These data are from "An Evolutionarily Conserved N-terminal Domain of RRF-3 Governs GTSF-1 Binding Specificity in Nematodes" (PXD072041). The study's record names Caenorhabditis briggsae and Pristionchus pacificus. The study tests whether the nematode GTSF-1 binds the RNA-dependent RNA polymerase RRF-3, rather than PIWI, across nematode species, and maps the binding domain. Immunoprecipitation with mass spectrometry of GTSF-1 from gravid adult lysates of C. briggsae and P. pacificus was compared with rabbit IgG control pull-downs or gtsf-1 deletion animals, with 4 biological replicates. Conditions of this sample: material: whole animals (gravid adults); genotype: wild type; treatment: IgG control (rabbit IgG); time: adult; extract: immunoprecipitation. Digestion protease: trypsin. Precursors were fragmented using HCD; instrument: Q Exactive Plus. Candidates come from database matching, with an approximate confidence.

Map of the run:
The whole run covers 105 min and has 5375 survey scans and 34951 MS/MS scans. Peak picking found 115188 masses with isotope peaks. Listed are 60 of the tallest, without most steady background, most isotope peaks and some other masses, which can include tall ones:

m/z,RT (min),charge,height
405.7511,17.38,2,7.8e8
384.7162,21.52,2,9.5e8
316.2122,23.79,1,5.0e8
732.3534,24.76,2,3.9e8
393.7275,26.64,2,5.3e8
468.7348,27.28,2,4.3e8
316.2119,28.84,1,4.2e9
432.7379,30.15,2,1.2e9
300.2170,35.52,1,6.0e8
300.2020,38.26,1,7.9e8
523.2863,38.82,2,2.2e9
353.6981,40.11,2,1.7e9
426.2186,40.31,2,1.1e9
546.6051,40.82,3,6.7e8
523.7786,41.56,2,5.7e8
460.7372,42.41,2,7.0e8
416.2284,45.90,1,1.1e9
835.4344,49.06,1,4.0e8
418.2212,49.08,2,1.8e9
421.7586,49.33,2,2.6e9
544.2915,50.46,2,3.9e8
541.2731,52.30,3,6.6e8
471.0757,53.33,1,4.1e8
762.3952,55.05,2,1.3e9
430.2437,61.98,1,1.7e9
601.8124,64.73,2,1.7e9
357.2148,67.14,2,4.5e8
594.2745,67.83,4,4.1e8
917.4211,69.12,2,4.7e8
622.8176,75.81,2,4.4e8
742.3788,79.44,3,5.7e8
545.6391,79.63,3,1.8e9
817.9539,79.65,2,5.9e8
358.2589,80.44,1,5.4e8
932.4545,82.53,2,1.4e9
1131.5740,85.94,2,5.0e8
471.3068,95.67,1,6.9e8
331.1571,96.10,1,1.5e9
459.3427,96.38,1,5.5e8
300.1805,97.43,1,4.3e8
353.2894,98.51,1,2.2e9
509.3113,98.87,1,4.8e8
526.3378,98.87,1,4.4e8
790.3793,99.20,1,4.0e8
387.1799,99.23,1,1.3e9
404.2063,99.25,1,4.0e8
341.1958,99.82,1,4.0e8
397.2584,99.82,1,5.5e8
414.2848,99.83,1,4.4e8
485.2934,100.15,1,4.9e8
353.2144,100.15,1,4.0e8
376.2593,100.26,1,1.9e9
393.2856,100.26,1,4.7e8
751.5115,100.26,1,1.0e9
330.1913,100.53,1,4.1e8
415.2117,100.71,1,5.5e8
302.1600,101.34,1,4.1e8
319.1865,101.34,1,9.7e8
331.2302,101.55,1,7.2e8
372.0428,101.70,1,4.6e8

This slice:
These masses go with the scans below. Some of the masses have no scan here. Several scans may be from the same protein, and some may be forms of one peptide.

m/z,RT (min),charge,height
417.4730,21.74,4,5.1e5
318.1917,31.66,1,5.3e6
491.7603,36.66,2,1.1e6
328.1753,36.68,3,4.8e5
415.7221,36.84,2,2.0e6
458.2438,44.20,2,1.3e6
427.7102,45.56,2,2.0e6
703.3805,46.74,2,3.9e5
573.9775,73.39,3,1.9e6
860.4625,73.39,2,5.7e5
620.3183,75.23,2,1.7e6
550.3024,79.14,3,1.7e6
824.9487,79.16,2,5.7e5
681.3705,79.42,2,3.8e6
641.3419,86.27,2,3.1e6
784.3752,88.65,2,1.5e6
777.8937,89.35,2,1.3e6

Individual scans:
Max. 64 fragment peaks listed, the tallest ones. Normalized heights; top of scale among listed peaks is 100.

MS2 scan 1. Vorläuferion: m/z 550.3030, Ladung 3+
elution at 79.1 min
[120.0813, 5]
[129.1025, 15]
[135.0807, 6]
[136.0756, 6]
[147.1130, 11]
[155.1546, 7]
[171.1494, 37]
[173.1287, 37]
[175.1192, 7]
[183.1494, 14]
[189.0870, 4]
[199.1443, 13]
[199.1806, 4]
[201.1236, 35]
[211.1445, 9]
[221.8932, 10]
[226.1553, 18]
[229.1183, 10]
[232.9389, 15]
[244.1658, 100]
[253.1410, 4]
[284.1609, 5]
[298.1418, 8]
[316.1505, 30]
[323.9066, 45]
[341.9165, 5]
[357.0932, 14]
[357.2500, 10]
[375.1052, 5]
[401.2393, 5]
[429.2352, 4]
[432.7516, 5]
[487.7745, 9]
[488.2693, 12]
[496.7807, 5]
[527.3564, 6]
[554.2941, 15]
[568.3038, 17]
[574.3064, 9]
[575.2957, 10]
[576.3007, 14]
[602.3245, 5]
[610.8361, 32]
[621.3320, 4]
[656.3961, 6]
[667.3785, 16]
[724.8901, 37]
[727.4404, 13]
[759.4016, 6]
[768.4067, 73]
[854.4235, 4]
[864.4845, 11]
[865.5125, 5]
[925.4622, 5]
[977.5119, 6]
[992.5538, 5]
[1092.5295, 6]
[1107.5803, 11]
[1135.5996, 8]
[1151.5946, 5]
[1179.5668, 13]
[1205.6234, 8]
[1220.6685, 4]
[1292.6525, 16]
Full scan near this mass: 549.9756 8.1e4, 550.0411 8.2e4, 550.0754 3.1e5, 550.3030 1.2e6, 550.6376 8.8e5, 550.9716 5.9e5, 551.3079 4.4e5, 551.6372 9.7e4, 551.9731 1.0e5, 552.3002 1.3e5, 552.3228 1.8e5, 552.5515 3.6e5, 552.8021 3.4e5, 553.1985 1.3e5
Best candidate: ISDILDQHAEGLLPK (99%)
Protein: Acetyl-CoA carboxylase (WBGene00095227, A0A2A6CU41, Pristionchus pacificus)
Fragment assignments: 244.17 is y2 | 768.41 is y14^2 | 724.89 is y13^2 | 173.13 is a2 | 201.12 is b2 | 610.84 is y11^2 | 316.15 is b3 | 226.16 is y2-H2O | 667.38 is y12^2 | 1292.65 is b12 | 554.29 is y10^2 | 129.10 is y1-H2O | 183.15 is int. LP-CO | 727.44 is y7 | 1179.57 is b11 | 488.27 is y9-NH3^2 | 1107.58 is y10 | 147.11 is y1 | 229.12 is int. DI | 357.25 is y3 | 211.14 is int. LP | 487.77 is y9-H2O^2 | 298.14 is b3-H2O | 527.36 is y5 | 759.40 is y14-H2O^2 | 656.40 is y6 | 432.75 is y8^2 | 401.24 is a4 | 602.32 is y11-NH3^2 | 992.55 is y9 | 496.78 is y9^2 | 1220.67 is y11 | 429.24 is b4

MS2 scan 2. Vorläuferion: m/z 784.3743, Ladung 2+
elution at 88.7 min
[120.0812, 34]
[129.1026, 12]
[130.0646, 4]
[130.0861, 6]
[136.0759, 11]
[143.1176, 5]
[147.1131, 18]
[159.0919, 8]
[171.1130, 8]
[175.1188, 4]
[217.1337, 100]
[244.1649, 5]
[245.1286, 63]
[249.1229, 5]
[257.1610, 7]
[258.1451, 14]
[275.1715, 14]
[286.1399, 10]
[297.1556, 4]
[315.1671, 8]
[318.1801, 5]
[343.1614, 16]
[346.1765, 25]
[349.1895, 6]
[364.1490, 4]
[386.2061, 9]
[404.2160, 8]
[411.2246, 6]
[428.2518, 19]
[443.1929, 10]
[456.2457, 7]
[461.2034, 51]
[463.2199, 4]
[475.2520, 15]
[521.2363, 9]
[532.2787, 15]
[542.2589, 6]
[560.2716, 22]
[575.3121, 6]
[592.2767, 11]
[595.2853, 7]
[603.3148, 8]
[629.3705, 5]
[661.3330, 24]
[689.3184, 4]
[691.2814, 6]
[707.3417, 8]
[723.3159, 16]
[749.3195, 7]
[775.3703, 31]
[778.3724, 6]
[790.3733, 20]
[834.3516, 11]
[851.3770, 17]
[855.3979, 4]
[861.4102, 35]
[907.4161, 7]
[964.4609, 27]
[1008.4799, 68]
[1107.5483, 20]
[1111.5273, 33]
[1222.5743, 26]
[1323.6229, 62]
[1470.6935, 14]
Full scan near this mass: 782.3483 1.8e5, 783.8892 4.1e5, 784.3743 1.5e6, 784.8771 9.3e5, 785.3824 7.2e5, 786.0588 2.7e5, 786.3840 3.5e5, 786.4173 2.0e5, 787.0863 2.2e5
Best candidate: PFTDVFAEWAEQK (99%)
Protein: Acetyl-CoA carboxylase (WBGene00095227, A0A2A6CU41, Pristionchus pacificus)
Fragment assignments: 217.13 is a2 | 1008.48 is y8 | 245.13 is b2 | 1323.62 is y11 | 461.20 is b4 | 861.41 is y7 | 120.08 is imm. F | 775.37 is precursor-H2O^2 | 1222.57 is y10 | 346.18 is b3 | 661.33 is y5 | 560.27 is b5 | 1107.55 is y9 | 790.37 is y6 | 147.11 is y1 | 532.28 is a5 | 475.25 is y4 | 258.15 is y2-NH3 | 275.17 is y2 | 1470.69 is y12 | 129.10 is y1-H2O | 443.19 is b4-H2O | 386.21 is y3-H2O | 707.34 is b6 | 404.22 is y3 | 159.09 is imm. W | 257.16 is y2-H2O | 907.42 is b8 | 778.37 is b7 | 542.26 is b5-H2O | 130.09 is y1-NH3 | 318.18 is a3 | 249.12 is int. FT | 463.22 is int. FTDV | 364.15 is int. FTD

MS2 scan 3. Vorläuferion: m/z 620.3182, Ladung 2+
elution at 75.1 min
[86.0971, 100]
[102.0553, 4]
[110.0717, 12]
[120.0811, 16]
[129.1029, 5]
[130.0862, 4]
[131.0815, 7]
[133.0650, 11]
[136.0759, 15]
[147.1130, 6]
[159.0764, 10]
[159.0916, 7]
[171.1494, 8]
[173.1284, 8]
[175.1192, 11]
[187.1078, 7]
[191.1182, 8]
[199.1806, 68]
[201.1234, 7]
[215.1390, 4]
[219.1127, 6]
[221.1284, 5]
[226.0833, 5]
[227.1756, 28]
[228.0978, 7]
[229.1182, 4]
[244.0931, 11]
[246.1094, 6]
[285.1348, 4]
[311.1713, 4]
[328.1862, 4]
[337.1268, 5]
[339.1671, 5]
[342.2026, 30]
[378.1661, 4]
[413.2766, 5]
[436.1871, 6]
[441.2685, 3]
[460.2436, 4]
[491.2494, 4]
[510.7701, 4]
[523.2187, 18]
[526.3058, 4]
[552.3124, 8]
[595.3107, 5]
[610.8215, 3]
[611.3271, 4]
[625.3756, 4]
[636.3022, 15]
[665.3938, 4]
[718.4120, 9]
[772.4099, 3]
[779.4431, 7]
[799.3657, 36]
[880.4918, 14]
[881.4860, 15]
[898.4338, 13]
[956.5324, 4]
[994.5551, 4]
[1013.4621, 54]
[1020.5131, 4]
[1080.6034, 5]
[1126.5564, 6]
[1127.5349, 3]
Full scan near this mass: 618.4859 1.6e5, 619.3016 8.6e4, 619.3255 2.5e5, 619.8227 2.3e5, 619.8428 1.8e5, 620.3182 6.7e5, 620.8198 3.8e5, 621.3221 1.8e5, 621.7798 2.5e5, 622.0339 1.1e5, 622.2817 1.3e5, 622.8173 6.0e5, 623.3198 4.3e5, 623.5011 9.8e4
Best candidate: LLDVYLSC(cam)EK (99%)
Protein: Acetyl-CoA carboxylase (WBGene00095227, A0A2A6CU41, Pristionchus pacificus)
Fragment assignments: 86.10 is imm. L/I | 199.18 is a2 | 1013.46 is y8 | 799.37 is y6 | 342.20 is b3 | 227.18 is b2 | 523.22 is y4 | 636.30 is y5 | 136.08 is imm. Y | 898.43 is y7 | 173.13 is int. LS-CO | 201.12 is int. LS | 436.19 is y3 | 147.11 is y1 | 129.10 is y1-H2O | 413.28 is a4 | 102.06 is imm. E | 130.09 is y1-NH3 | 378.17 is int. DVY | 491.25 is int. LDVY | 229.12 is int. LD | 328.19 is int. LDV | 441.27 is b4
Likely also present: SASLTNLTYIR (2+, m/z 619.84): 159.08 is b2 | 175.12 is y1 | 246.11 is b3 | 460.24 is b5 | 552.31 is y4 | 665.39 is y5 | 779.44 is y6 | 880.49 is y7 | 1080.60 is y9

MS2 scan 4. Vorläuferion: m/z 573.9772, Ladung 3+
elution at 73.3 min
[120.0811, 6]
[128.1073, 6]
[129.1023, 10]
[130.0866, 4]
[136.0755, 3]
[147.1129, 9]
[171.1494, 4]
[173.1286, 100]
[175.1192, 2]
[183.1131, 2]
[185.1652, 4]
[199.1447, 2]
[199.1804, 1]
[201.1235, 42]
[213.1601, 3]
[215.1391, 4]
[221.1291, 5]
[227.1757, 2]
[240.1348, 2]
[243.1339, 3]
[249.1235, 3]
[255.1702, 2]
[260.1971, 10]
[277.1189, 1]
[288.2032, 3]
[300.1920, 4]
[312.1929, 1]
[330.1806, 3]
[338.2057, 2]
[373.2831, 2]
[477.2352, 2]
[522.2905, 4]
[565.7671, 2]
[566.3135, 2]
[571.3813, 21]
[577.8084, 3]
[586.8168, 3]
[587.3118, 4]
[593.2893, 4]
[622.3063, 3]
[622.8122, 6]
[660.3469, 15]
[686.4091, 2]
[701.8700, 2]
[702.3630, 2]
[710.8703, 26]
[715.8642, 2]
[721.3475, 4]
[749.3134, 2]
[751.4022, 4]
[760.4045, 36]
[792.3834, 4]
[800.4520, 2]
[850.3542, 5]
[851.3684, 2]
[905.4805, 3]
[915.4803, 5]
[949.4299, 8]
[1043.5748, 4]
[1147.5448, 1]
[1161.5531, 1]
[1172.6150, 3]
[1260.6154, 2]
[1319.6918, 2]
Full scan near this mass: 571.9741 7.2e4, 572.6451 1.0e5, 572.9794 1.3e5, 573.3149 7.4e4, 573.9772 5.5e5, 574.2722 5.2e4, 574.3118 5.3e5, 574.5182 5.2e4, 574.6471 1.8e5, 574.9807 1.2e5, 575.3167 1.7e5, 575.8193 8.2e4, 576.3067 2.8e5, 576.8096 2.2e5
Best candidate: SIVTFEKDNDPTILK (99%)
Protein: Acetyl-CoA carboxylase (WBGene00095227, A0A2A6CU41, Pristionchus pacificus)
Fragment assignments: 173.13 is a2 | 201.12 is b2 | 760.40 is y13^2 | 710.87 is y12^2 | 571.38 is y5 | 660.35 is y11^2 | 129.10 is y1-H2O | 260.20 is y2 | 147.11 is y1 | 120.08 is imm. F | 915.48 is y8 | 221.13 is int. TF-CO | 751.40 is y13-H2O^2 | 1043.57 is y9 | 522.29 is y9^2 | 130.09 is y1-NH3 | 300.19 is b3 | 185.17 is int. IV-CO | 215.14 is int. TI | 249.12 is int. TF | 586.82 is y10^2 | 1172.62 is y10 | 577.81 is y10-H2O^2 | 213.16 is int. IV | 800.45 is y7 | 702.36 is y12-NH3^2 | 373.28 is y3 | 686.41 is y6 | 477.24 is int. VTFE | 1319.69 is y11 | 183.11 is b2-H2O | 227.18 is int. IL | 701.87 is y12-H2O^2 | 277.12 is int. FE | 199.18 is int. IL-CO | 312.19 is int. PTI

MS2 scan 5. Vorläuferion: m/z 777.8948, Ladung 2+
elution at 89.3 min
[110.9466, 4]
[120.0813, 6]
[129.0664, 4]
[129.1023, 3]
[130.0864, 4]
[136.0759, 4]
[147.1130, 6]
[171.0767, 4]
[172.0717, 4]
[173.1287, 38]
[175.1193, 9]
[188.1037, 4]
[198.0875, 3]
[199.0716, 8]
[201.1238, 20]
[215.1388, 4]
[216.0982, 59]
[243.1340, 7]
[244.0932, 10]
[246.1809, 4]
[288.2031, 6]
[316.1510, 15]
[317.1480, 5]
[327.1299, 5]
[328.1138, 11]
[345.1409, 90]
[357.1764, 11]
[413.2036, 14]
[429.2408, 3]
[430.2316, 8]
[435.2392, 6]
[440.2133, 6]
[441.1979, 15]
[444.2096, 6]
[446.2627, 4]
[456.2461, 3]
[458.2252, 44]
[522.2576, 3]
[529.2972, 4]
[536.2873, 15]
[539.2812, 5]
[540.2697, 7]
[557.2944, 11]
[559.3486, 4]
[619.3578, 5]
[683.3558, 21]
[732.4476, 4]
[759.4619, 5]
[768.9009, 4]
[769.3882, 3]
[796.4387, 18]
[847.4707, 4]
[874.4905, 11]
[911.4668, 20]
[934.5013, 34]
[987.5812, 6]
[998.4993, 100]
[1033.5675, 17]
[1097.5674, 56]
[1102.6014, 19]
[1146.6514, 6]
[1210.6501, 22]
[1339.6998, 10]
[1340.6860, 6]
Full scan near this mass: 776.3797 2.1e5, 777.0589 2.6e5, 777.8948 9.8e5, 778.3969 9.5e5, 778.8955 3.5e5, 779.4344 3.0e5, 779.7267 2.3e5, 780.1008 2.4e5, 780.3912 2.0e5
Best candidate: TNELVSDLFTM(ox)LR (99%)
Protein: Acetyl-CoA carboxylase (WBGene00095227, A0A2A6CU41, Pristionchus pacificus)
Fragment assignments: 998.50 is y8 | 345.14 is b3 | 216.10 is b2 | 1097.57 is y9 | 458.23 is b4 | 934.50 is y8-CH4SO | 1210.65 is y10 | 683.36 is y5 | 911.47 is y7 | 796.44 is y6 | 1033.57 is y9-CH4SO | 441.20 is b4-NH3 | 316.15 is int. SDL | 536.29 is y4 | 557.29 is b5 | 328.11 is b3-NH3 | 357.18 is int. NEL | 1339.70 is y11 | 244.09 is int. NE | 175.12 is y1 | 430.23 is a4 | 199.07 is b2-NH3 | 243.13 is int. EL | 540.27 is b5-NH3 | 1146.65 is y10-CH4SO | 288.20 is y2 | 120.08 is imm. F | 440.21 is b4-H2O | 435.24 is y3 | 619.36 is y5-CH4SO | 317.15 is a3 | 327.13 is b3-H2O | 539.28 is b5-H2O | 529.30 is a5 | 188.10 is a2 | 847.47 is y7-CH4SO | 215.14 is int. EL-CO | 456.25 is int. NELV | 769.39 is precursor-NH3^2 | 198.09 is b2-H2O

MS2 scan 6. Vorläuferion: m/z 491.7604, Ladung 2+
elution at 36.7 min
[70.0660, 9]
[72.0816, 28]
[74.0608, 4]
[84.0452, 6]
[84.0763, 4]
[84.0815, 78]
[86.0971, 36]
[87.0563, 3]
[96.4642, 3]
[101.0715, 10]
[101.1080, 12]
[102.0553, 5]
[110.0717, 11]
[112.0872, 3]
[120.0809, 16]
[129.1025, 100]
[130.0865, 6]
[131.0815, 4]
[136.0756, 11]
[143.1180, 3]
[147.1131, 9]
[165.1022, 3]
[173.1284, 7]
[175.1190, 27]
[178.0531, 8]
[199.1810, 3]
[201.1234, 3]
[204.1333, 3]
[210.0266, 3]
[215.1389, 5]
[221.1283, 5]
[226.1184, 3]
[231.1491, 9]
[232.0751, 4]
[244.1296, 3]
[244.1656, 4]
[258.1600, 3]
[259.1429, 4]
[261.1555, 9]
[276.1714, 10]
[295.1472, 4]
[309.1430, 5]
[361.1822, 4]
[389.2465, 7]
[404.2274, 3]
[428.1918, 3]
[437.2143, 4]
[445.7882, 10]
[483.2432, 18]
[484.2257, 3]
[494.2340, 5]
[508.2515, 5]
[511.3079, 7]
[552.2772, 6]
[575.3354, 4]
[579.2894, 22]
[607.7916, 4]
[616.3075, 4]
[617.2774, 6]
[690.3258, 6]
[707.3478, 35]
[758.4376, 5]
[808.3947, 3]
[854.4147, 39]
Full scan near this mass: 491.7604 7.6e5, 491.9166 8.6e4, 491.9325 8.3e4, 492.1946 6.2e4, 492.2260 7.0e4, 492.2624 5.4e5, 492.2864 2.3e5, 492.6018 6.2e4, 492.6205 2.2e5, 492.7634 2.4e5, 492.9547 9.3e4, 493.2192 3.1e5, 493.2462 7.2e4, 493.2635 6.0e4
Best candidate: KFQAAFDR (99%)
Protein: Acetyl-CoA carboxylase (WBGene00095227, A0A2A6CU41, Pristionchus pacificus)
Fragment assignments: 84.08 is imm. K-NH3 | 854.41 is y7 | 707.35 is y6 | 175.12 is y1 | 579.29 is y5 | 483.24 is precursor-NH3^2 | 120.08 is imm. F | 101.11 is a1 | 101.07 is imm. Q | 276.17 is b2 | 84.05 is imm. Q-NH3 | 690.33 is y6-NH3 | 508.25 is y4 | 437.21 is y3 | 259.14 is b2-NH3 | 808.39 is b7 | 258.16 is b2-H2O | 404.23 is b3 | 112.09 is imm. R-NH3

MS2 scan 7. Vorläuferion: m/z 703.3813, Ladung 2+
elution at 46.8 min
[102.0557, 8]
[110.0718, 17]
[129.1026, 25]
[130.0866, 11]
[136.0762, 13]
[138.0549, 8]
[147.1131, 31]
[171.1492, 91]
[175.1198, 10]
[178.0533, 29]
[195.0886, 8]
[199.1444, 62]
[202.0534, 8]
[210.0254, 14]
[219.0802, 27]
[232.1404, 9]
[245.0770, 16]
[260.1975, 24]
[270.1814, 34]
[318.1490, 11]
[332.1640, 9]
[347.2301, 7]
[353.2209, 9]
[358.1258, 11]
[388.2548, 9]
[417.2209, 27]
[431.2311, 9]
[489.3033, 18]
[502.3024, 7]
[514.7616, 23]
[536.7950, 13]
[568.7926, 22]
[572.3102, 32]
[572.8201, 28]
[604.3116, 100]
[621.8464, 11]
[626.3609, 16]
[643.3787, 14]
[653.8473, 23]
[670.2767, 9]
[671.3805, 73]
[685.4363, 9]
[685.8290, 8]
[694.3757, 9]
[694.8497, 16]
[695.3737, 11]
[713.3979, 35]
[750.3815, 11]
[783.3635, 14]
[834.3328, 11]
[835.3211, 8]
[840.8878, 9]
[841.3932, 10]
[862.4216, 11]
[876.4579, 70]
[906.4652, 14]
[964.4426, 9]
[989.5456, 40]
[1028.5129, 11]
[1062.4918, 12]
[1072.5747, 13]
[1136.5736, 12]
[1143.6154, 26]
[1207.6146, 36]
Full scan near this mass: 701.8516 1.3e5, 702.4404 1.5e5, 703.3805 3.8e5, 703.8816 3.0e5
Best candidate: VVAM(ox)IYSHTQLK (99%)
Protein: Acetyl-CoA carboxylase (WBGene00095227, A0A2A6CU41, Pristionchus pacificus)
Fragment assignments: 604.31 is y10^2 | 171.15 is a2 | 671.38 is precursor-CH4SO^2 | 876.46 is y7 | 199.14 is b2 | 989.55 is y8 | 1207.61 is y10 | 713.40 is y6 | 270.18 is b3 | 572.31 is y10-CH4SO^2 | 147.11 is y1 | 219.08 is int. AM(ox) | 417.22 is b4 | 1143.62 is y10-CH4SO | 129.10 is y1-H2O | 260.20 is y2 | 653.85 is y11^2 | 568.79 is y9^2 | 489.30 is y4 | 110.07 is imm. H | 626.36 is y5 | 1072.57 is y9-CH4SO | 536.80 is y9-CH4SO^2 | 136.08 is imm. Y | 1136.57 is y9 | 130.09 is y1-NH3 | 621.85 is y11-CH4SO^2 | 318.15 is int. VAM(ox) | 388.25 is y3 | 694.38 is precursor-H2O^2 | 353.22 is b4-CH4SO | 431.23 is int. VAM(ox)I | 332.16 is int. AM(ox)I

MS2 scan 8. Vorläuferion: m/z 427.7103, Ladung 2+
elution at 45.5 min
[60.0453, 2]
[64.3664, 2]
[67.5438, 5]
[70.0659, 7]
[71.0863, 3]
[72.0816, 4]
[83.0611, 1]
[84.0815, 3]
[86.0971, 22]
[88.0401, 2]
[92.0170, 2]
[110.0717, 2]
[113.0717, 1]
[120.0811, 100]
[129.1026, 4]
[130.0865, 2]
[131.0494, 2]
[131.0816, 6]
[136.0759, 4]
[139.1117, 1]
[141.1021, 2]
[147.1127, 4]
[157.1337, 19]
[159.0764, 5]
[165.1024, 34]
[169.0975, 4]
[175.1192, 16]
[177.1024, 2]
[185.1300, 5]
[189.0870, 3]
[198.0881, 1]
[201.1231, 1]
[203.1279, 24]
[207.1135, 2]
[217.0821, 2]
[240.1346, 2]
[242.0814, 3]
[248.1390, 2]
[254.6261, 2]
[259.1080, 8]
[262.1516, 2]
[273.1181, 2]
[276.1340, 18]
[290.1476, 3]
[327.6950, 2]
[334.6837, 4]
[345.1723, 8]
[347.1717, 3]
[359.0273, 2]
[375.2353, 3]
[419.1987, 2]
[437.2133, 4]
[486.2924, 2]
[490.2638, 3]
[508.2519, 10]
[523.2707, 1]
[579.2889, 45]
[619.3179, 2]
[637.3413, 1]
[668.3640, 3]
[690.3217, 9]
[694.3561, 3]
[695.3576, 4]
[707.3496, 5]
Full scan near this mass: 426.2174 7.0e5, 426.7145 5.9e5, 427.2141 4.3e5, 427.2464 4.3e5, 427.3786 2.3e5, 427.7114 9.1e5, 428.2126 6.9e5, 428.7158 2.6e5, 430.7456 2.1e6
Relative to scan 6, this peptide measures about 128.10 Da lighter. The peaks in common include scan 6's y1, y3, y4, y5 and y6. Shifted by that mass: that scan's b3 to 276.13 (b2 here).
Best candidate: FQAAFDR (99%)
Protein: Acetyl-CoA carboxylase (WBGene00095227, A0A2A6CU41, Pristionchus pacificus)
Fragment assignments: 120.08 is imm. F | 579.29 is y5 | 276.13 is b2 | 175.12 is y1 | 508.25 is y4 | 690.32 is y6-NH3 | 345.17 is y6-H2O^2 | 259.11 is b2-NH3 | 707.35 is y6 | 437.21 is y3 | 347.17 is b3 | 290.15 is y2 | 273.12 is y2-NH3 | 254.63 is y4^2 | 88.04 is imm. D | 419.20 is precursor-NH3^2 | 248.14 is a2

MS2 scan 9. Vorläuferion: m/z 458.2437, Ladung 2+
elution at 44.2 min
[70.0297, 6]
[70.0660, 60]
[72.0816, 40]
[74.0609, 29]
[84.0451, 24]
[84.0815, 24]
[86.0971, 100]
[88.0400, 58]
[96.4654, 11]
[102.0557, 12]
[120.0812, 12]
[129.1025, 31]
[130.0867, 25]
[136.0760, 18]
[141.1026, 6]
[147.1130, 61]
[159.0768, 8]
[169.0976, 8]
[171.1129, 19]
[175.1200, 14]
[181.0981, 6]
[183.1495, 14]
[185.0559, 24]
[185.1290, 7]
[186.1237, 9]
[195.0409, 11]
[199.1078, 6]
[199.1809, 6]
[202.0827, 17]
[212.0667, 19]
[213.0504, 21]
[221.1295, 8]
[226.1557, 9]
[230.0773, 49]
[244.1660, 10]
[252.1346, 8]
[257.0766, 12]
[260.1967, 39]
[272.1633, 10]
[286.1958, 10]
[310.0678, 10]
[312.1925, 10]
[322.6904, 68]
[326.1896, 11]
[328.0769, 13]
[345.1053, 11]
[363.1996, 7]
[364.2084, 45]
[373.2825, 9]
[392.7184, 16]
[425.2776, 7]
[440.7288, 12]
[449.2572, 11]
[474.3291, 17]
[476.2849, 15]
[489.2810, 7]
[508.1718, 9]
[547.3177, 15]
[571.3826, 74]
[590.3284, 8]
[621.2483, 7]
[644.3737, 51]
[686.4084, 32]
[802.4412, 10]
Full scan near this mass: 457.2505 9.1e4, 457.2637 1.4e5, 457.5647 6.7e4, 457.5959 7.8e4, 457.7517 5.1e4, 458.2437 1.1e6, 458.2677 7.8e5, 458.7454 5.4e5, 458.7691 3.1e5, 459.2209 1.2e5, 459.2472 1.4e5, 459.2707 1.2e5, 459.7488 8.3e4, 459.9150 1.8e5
Compared with scan 4, the neutral mass is about 804.44 Da lighter. Shared peaks include scan 4's y1, y2, y3, y5 and y6.
Best candidate: DNDPTILK (99%)
Protein: Acetyl-CoA carboxylase (WBGene00095227, A0A2A6CU41, Pristionchus pacificus)
Fragment assignments: 86.10 is imm. L/I | 571.38 is y5 | 147.11 is y1 | 70.07 is imm. P | 88.04 is a1 | 230.08 is b2 | 260.20 is y2 | 686.41 is y6 | 129.10 is y1-H2O | 74.06 is imm. T | 130.09 is y1-NH3 | 84.08 is imm. K-NH3 | 213.05 is b2-NH3 | 212.07 is b2-H2O | 202.08 is a2 | 474.33 is y4 | 328.08 is b3-NH3 | 345.11 is b3 | 286.20 is y5^2 | 312.19 is int. PTI | 373.28 is y3 | 425.28 is int. PTIL | 181.10 is int. PT-H2O | 199.11 is int. PT
Likely also present: LGTPALTSR (2+, m/z 458.27): 171.11 is b2 | 175.12 is y1 | 272.16 is b3 | 363.20 is y3 | 476.28 is y4 | 547.32 is y5 | 644.37 is y6 | 802.44 is y8

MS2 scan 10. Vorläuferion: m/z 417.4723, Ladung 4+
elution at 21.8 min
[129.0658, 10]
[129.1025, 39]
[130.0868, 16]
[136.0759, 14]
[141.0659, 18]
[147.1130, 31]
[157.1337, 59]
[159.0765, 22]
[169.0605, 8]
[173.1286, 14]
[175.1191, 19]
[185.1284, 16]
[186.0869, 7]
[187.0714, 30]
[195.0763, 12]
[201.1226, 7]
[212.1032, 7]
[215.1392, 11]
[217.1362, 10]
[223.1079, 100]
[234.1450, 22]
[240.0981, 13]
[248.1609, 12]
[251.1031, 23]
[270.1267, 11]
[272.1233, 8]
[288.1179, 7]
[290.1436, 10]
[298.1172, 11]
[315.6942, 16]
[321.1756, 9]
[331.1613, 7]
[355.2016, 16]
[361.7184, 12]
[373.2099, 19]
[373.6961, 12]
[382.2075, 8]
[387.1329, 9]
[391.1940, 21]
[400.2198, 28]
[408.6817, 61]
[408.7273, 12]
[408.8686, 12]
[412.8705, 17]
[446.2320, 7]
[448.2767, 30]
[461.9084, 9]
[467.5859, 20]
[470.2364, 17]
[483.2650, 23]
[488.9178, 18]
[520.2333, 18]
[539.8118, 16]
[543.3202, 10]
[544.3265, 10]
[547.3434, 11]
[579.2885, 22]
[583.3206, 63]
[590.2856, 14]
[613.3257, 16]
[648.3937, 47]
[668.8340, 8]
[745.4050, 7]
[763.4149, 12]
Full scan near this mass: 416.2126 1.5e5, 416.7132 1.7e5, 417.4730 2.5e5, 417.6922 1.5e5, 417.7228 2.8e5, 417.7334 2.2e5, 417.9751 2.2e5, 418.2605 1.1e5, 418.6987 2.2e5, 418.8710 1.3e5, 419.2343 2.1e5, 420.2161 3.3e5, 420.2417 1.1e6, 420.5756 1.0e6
Best candidate: ALEQM(ox)LNRPGEHKK (70%) or other (30%)
Protein: Acetyl-CoA carboxylase (WBGene00095227, A0A2A6CU41, Pristionchus pacificus), if the peptide is right
Fragment assignments: 157.13 is a2 | 129.10 is y1-H2O | 147.11 is y1 | 483.27 is y8^2 | 130.09 is y1-NH3 | 185.13 is b2 | 613.33 is y10^2 | 539.81 is y9^2

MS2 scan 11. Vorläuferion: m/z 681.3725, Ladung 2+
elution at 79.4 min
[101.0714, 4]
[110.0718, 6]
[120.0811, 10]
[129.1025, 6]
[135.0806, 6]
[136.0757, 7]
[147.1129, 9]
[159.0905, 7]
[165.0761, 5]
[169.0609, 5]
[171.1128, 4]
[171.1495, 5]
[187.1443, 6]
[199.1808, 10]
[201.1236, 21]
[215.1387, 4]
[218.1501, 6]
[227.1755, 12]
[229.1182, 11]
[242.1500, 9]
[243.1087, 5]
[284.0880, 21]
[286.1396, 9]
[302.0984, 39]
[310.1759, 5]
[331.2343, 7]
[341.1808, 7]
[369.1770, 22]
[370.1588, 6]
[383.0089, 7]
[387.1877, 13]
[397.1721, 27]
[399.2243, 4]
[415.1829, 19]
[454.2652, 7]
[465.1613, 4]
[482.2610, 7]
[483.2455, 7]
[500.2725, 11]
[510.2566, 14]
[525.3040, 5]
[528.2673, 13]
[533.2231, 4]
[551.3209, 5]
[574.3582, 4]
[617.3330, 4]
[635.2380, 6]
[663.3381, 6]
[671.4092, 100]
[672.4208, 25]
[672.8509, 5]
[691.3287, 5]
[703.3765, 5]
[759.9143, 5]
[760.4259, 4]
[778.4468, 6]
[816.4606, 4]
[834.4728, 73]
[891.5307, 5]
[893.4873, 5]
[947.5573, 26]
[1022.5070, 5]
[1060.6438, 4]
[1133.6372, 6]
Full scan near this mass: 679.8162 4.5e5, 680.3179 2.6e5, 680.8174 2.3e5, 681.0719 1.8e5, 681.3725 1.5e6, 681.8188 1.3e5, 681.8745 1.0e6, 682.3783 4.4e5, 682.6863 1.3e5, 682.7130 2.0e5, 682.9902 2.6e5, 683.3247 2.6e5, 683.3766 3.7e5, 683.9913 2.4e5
Best candidate: EGDLLYPGSVIAK (99%)
Protein: Acetyl-CoA carboxylase (WBGene00095227, A0A2A6CU41, Pristionchus pacificus)
Fragment assignments: 671.41 is y7 | 834.47 is y8 | 302.10 is b3 | 397.17 is b4-H2O | 947.56 is y9 | 284.09 is b3-H2O | 201.12 is y2-NH3 | 415.18 is b4 | 510.26 is b5-H2O | 387.19 is a4 | 528.27 is b5 | 227.18 is int. LL | 500.27 is a5 | 229.12 is int. DL | 199.18 is int. LL-CO | 286.14 is int. GDL | 147.11 is y1 | 331.23 is y3 | 454.27 is int. PGSVI | 136.08 is imm. Y | 341.18 is int. PGSV | 663.34 is a6 | 218.15 is y2 | 129.10 is y1-H2O | 525.30 is int. PGSVIA | 169.06 is b2-H2O | 691.33 is b6 | 672.85 is precursor-NH3^2 | 399.22 is int. GDLL | 574.36 is y6 | 816.46 is y8-H2O | 1060.64 is y10

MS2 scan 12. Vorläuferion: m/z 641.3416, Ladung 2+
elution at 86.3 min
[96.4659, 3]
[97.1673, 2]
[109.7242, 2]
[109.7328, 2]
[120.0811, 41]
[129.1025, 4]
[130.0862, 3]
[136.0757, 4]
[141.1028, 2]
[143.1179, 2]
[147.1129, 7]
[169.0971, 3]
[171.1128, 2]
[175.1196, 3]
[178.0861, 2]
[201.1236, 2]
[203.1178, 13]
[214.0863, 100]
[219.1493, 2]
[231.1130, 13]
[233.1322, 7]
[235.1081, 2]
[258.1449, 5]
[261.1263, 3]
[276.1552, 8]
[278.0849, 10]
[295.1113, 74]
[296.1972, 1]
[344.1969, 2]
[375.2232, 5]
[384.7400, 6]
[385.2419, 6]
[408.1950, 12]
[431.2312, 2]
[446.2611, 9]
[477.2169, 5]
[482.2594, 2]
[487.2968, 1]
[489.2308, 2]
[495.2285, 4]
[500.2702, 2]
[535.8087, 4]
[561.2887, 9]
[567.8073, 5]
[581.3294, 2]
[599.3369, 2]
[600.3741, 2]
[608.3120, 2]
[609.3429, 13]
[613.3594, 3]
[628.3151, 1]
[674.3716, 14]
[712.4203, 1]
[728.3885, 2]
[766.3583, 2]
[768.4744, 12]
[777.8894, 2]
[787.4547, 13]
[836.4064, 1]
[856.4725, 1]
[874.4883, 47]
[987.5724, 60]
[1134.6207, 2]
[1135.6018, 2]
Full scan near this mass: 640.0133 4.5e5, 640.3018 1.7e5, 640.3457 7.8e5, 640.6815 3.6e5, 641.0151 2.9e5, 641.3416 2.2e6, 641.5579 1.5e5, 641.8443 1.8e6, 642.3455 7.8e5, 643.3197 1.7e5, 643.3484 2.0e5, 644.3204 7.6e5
Best candidate: FM(ox)ISLLDAVEK (99%)
Protein: Acetyl-CoA carboxylase (WBGene00095227, A0A2A6CU41, Pristionchus pacificus)
Fragment assignments: 295.11 is b2 | 987.57 is y9 | 874.49 is y8 | 120.08 is imm. F | 674.37 is y6 | 609.34 is precursor-CH4SO^2 | 231.11 is b2-CH4SO | 787.45 is y7 | 408.20 is b3 | 446.26 is y4 | 561.29 is y5 | 276.16 is y2 | 147.11 is y1 | 233.13 is int. M(ox)I-CO | 375.22 is y3 | 258.14 is y2-H2O | 567.81 is y10^2 | 477.22 is b4-H2O | 495.23 is b4 | 129.10 is y1-H2O | 535.81 is y10-CH4SO^2 | 261.13 is int. M(ox)I | 130.09 is y1-NH3 | 344.20 is b3-CH4SO | 201.12 is int. IS | 143.12 is int. AV-CO | 608.31 is b5 | 171.11 is int. AV | 431.23 is b4-CH4SO | 856.47 is y8-H2O

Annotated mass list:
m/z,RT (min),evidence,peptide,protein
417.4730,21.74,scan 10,ALEQM(ox)LNRPGEHKK (uncertain),"Acetyl-CoA carboxylase (A0A2A6CU41), if the peptide is right"
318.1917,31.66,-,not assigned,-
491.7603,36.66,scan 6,KFQAAFDR,Acetyl-CoA carboxylase (A0A2A6CU41)
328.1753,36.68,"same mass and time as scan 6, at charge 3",KFQAAFDR,Acetyl-CoA carboxylase (A0A2A6CU41)
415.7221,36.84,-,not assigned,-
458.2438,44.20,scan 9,DNDPTILK,Acetyl-CoA carboxylase (A0A2A6CU41)
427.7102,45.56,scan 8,FQAAFDR,Acetyl-CoA carboxylase (A0A2A6CU41)
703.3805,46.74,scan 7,VVAM(ox)IYSHTQLK,Acetyl-CoA carboxylase (A0A2A6CU41)
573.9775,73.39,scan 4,SIVTFEKDNDPTILK,Acetyl-CoA carboxylase (A0A2A6CU41)
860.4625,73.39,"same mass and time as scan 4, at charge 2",SIVTFEKDNDPTILK,Acetyl-CoA carboxylase (A0A2A6CU41)
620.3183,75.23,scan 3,LLDVYLSC(cam)EK,Acetyl-CoA carboxylase (A0A2A6CU41)
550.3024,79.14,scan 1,ISDILDQHAEGLLPK,Acetyl-CoA carboxylase (A0A2A6CU41)
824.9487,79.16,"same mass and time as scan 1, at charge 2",ISDILDQHAEGLLPK,Acetyl-CoA carboxylase (A0A2A6CU41)
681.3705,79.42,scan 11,EGDLLYPGSVIAK,Acetyl-CoA carboxylase (A0A2A6CU41)
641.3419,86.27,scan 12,FM(ox)ISLLDAVEK,Acetyl-CoA carboxylase (A0A2A6CU41)
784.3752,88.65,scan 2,PFTDVFAEWAEQK,Acetyl-CoA carboxylase (A0A2A6CU41)
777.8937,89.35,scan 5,TNELVSDLFTM(ox)LR,Acetyl-CoA carboxylase (A0A2A6CU41)

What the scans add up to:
- Scans 1, 2, 3, 4, 5, 6, 7, 8, 9, 11 and 12: 11 peptides of Acetyl-CoA carboxylase (WBGene00095227, A0A2A6CU41, Pristionchus pacificus). These scans cover residues 742-756, 807-819, 833-845, 856-863, 880-892, 937-951, 985-994, 1019-1030 and 1035-1045 of its 2202 residues. Scan 10 may belong here too.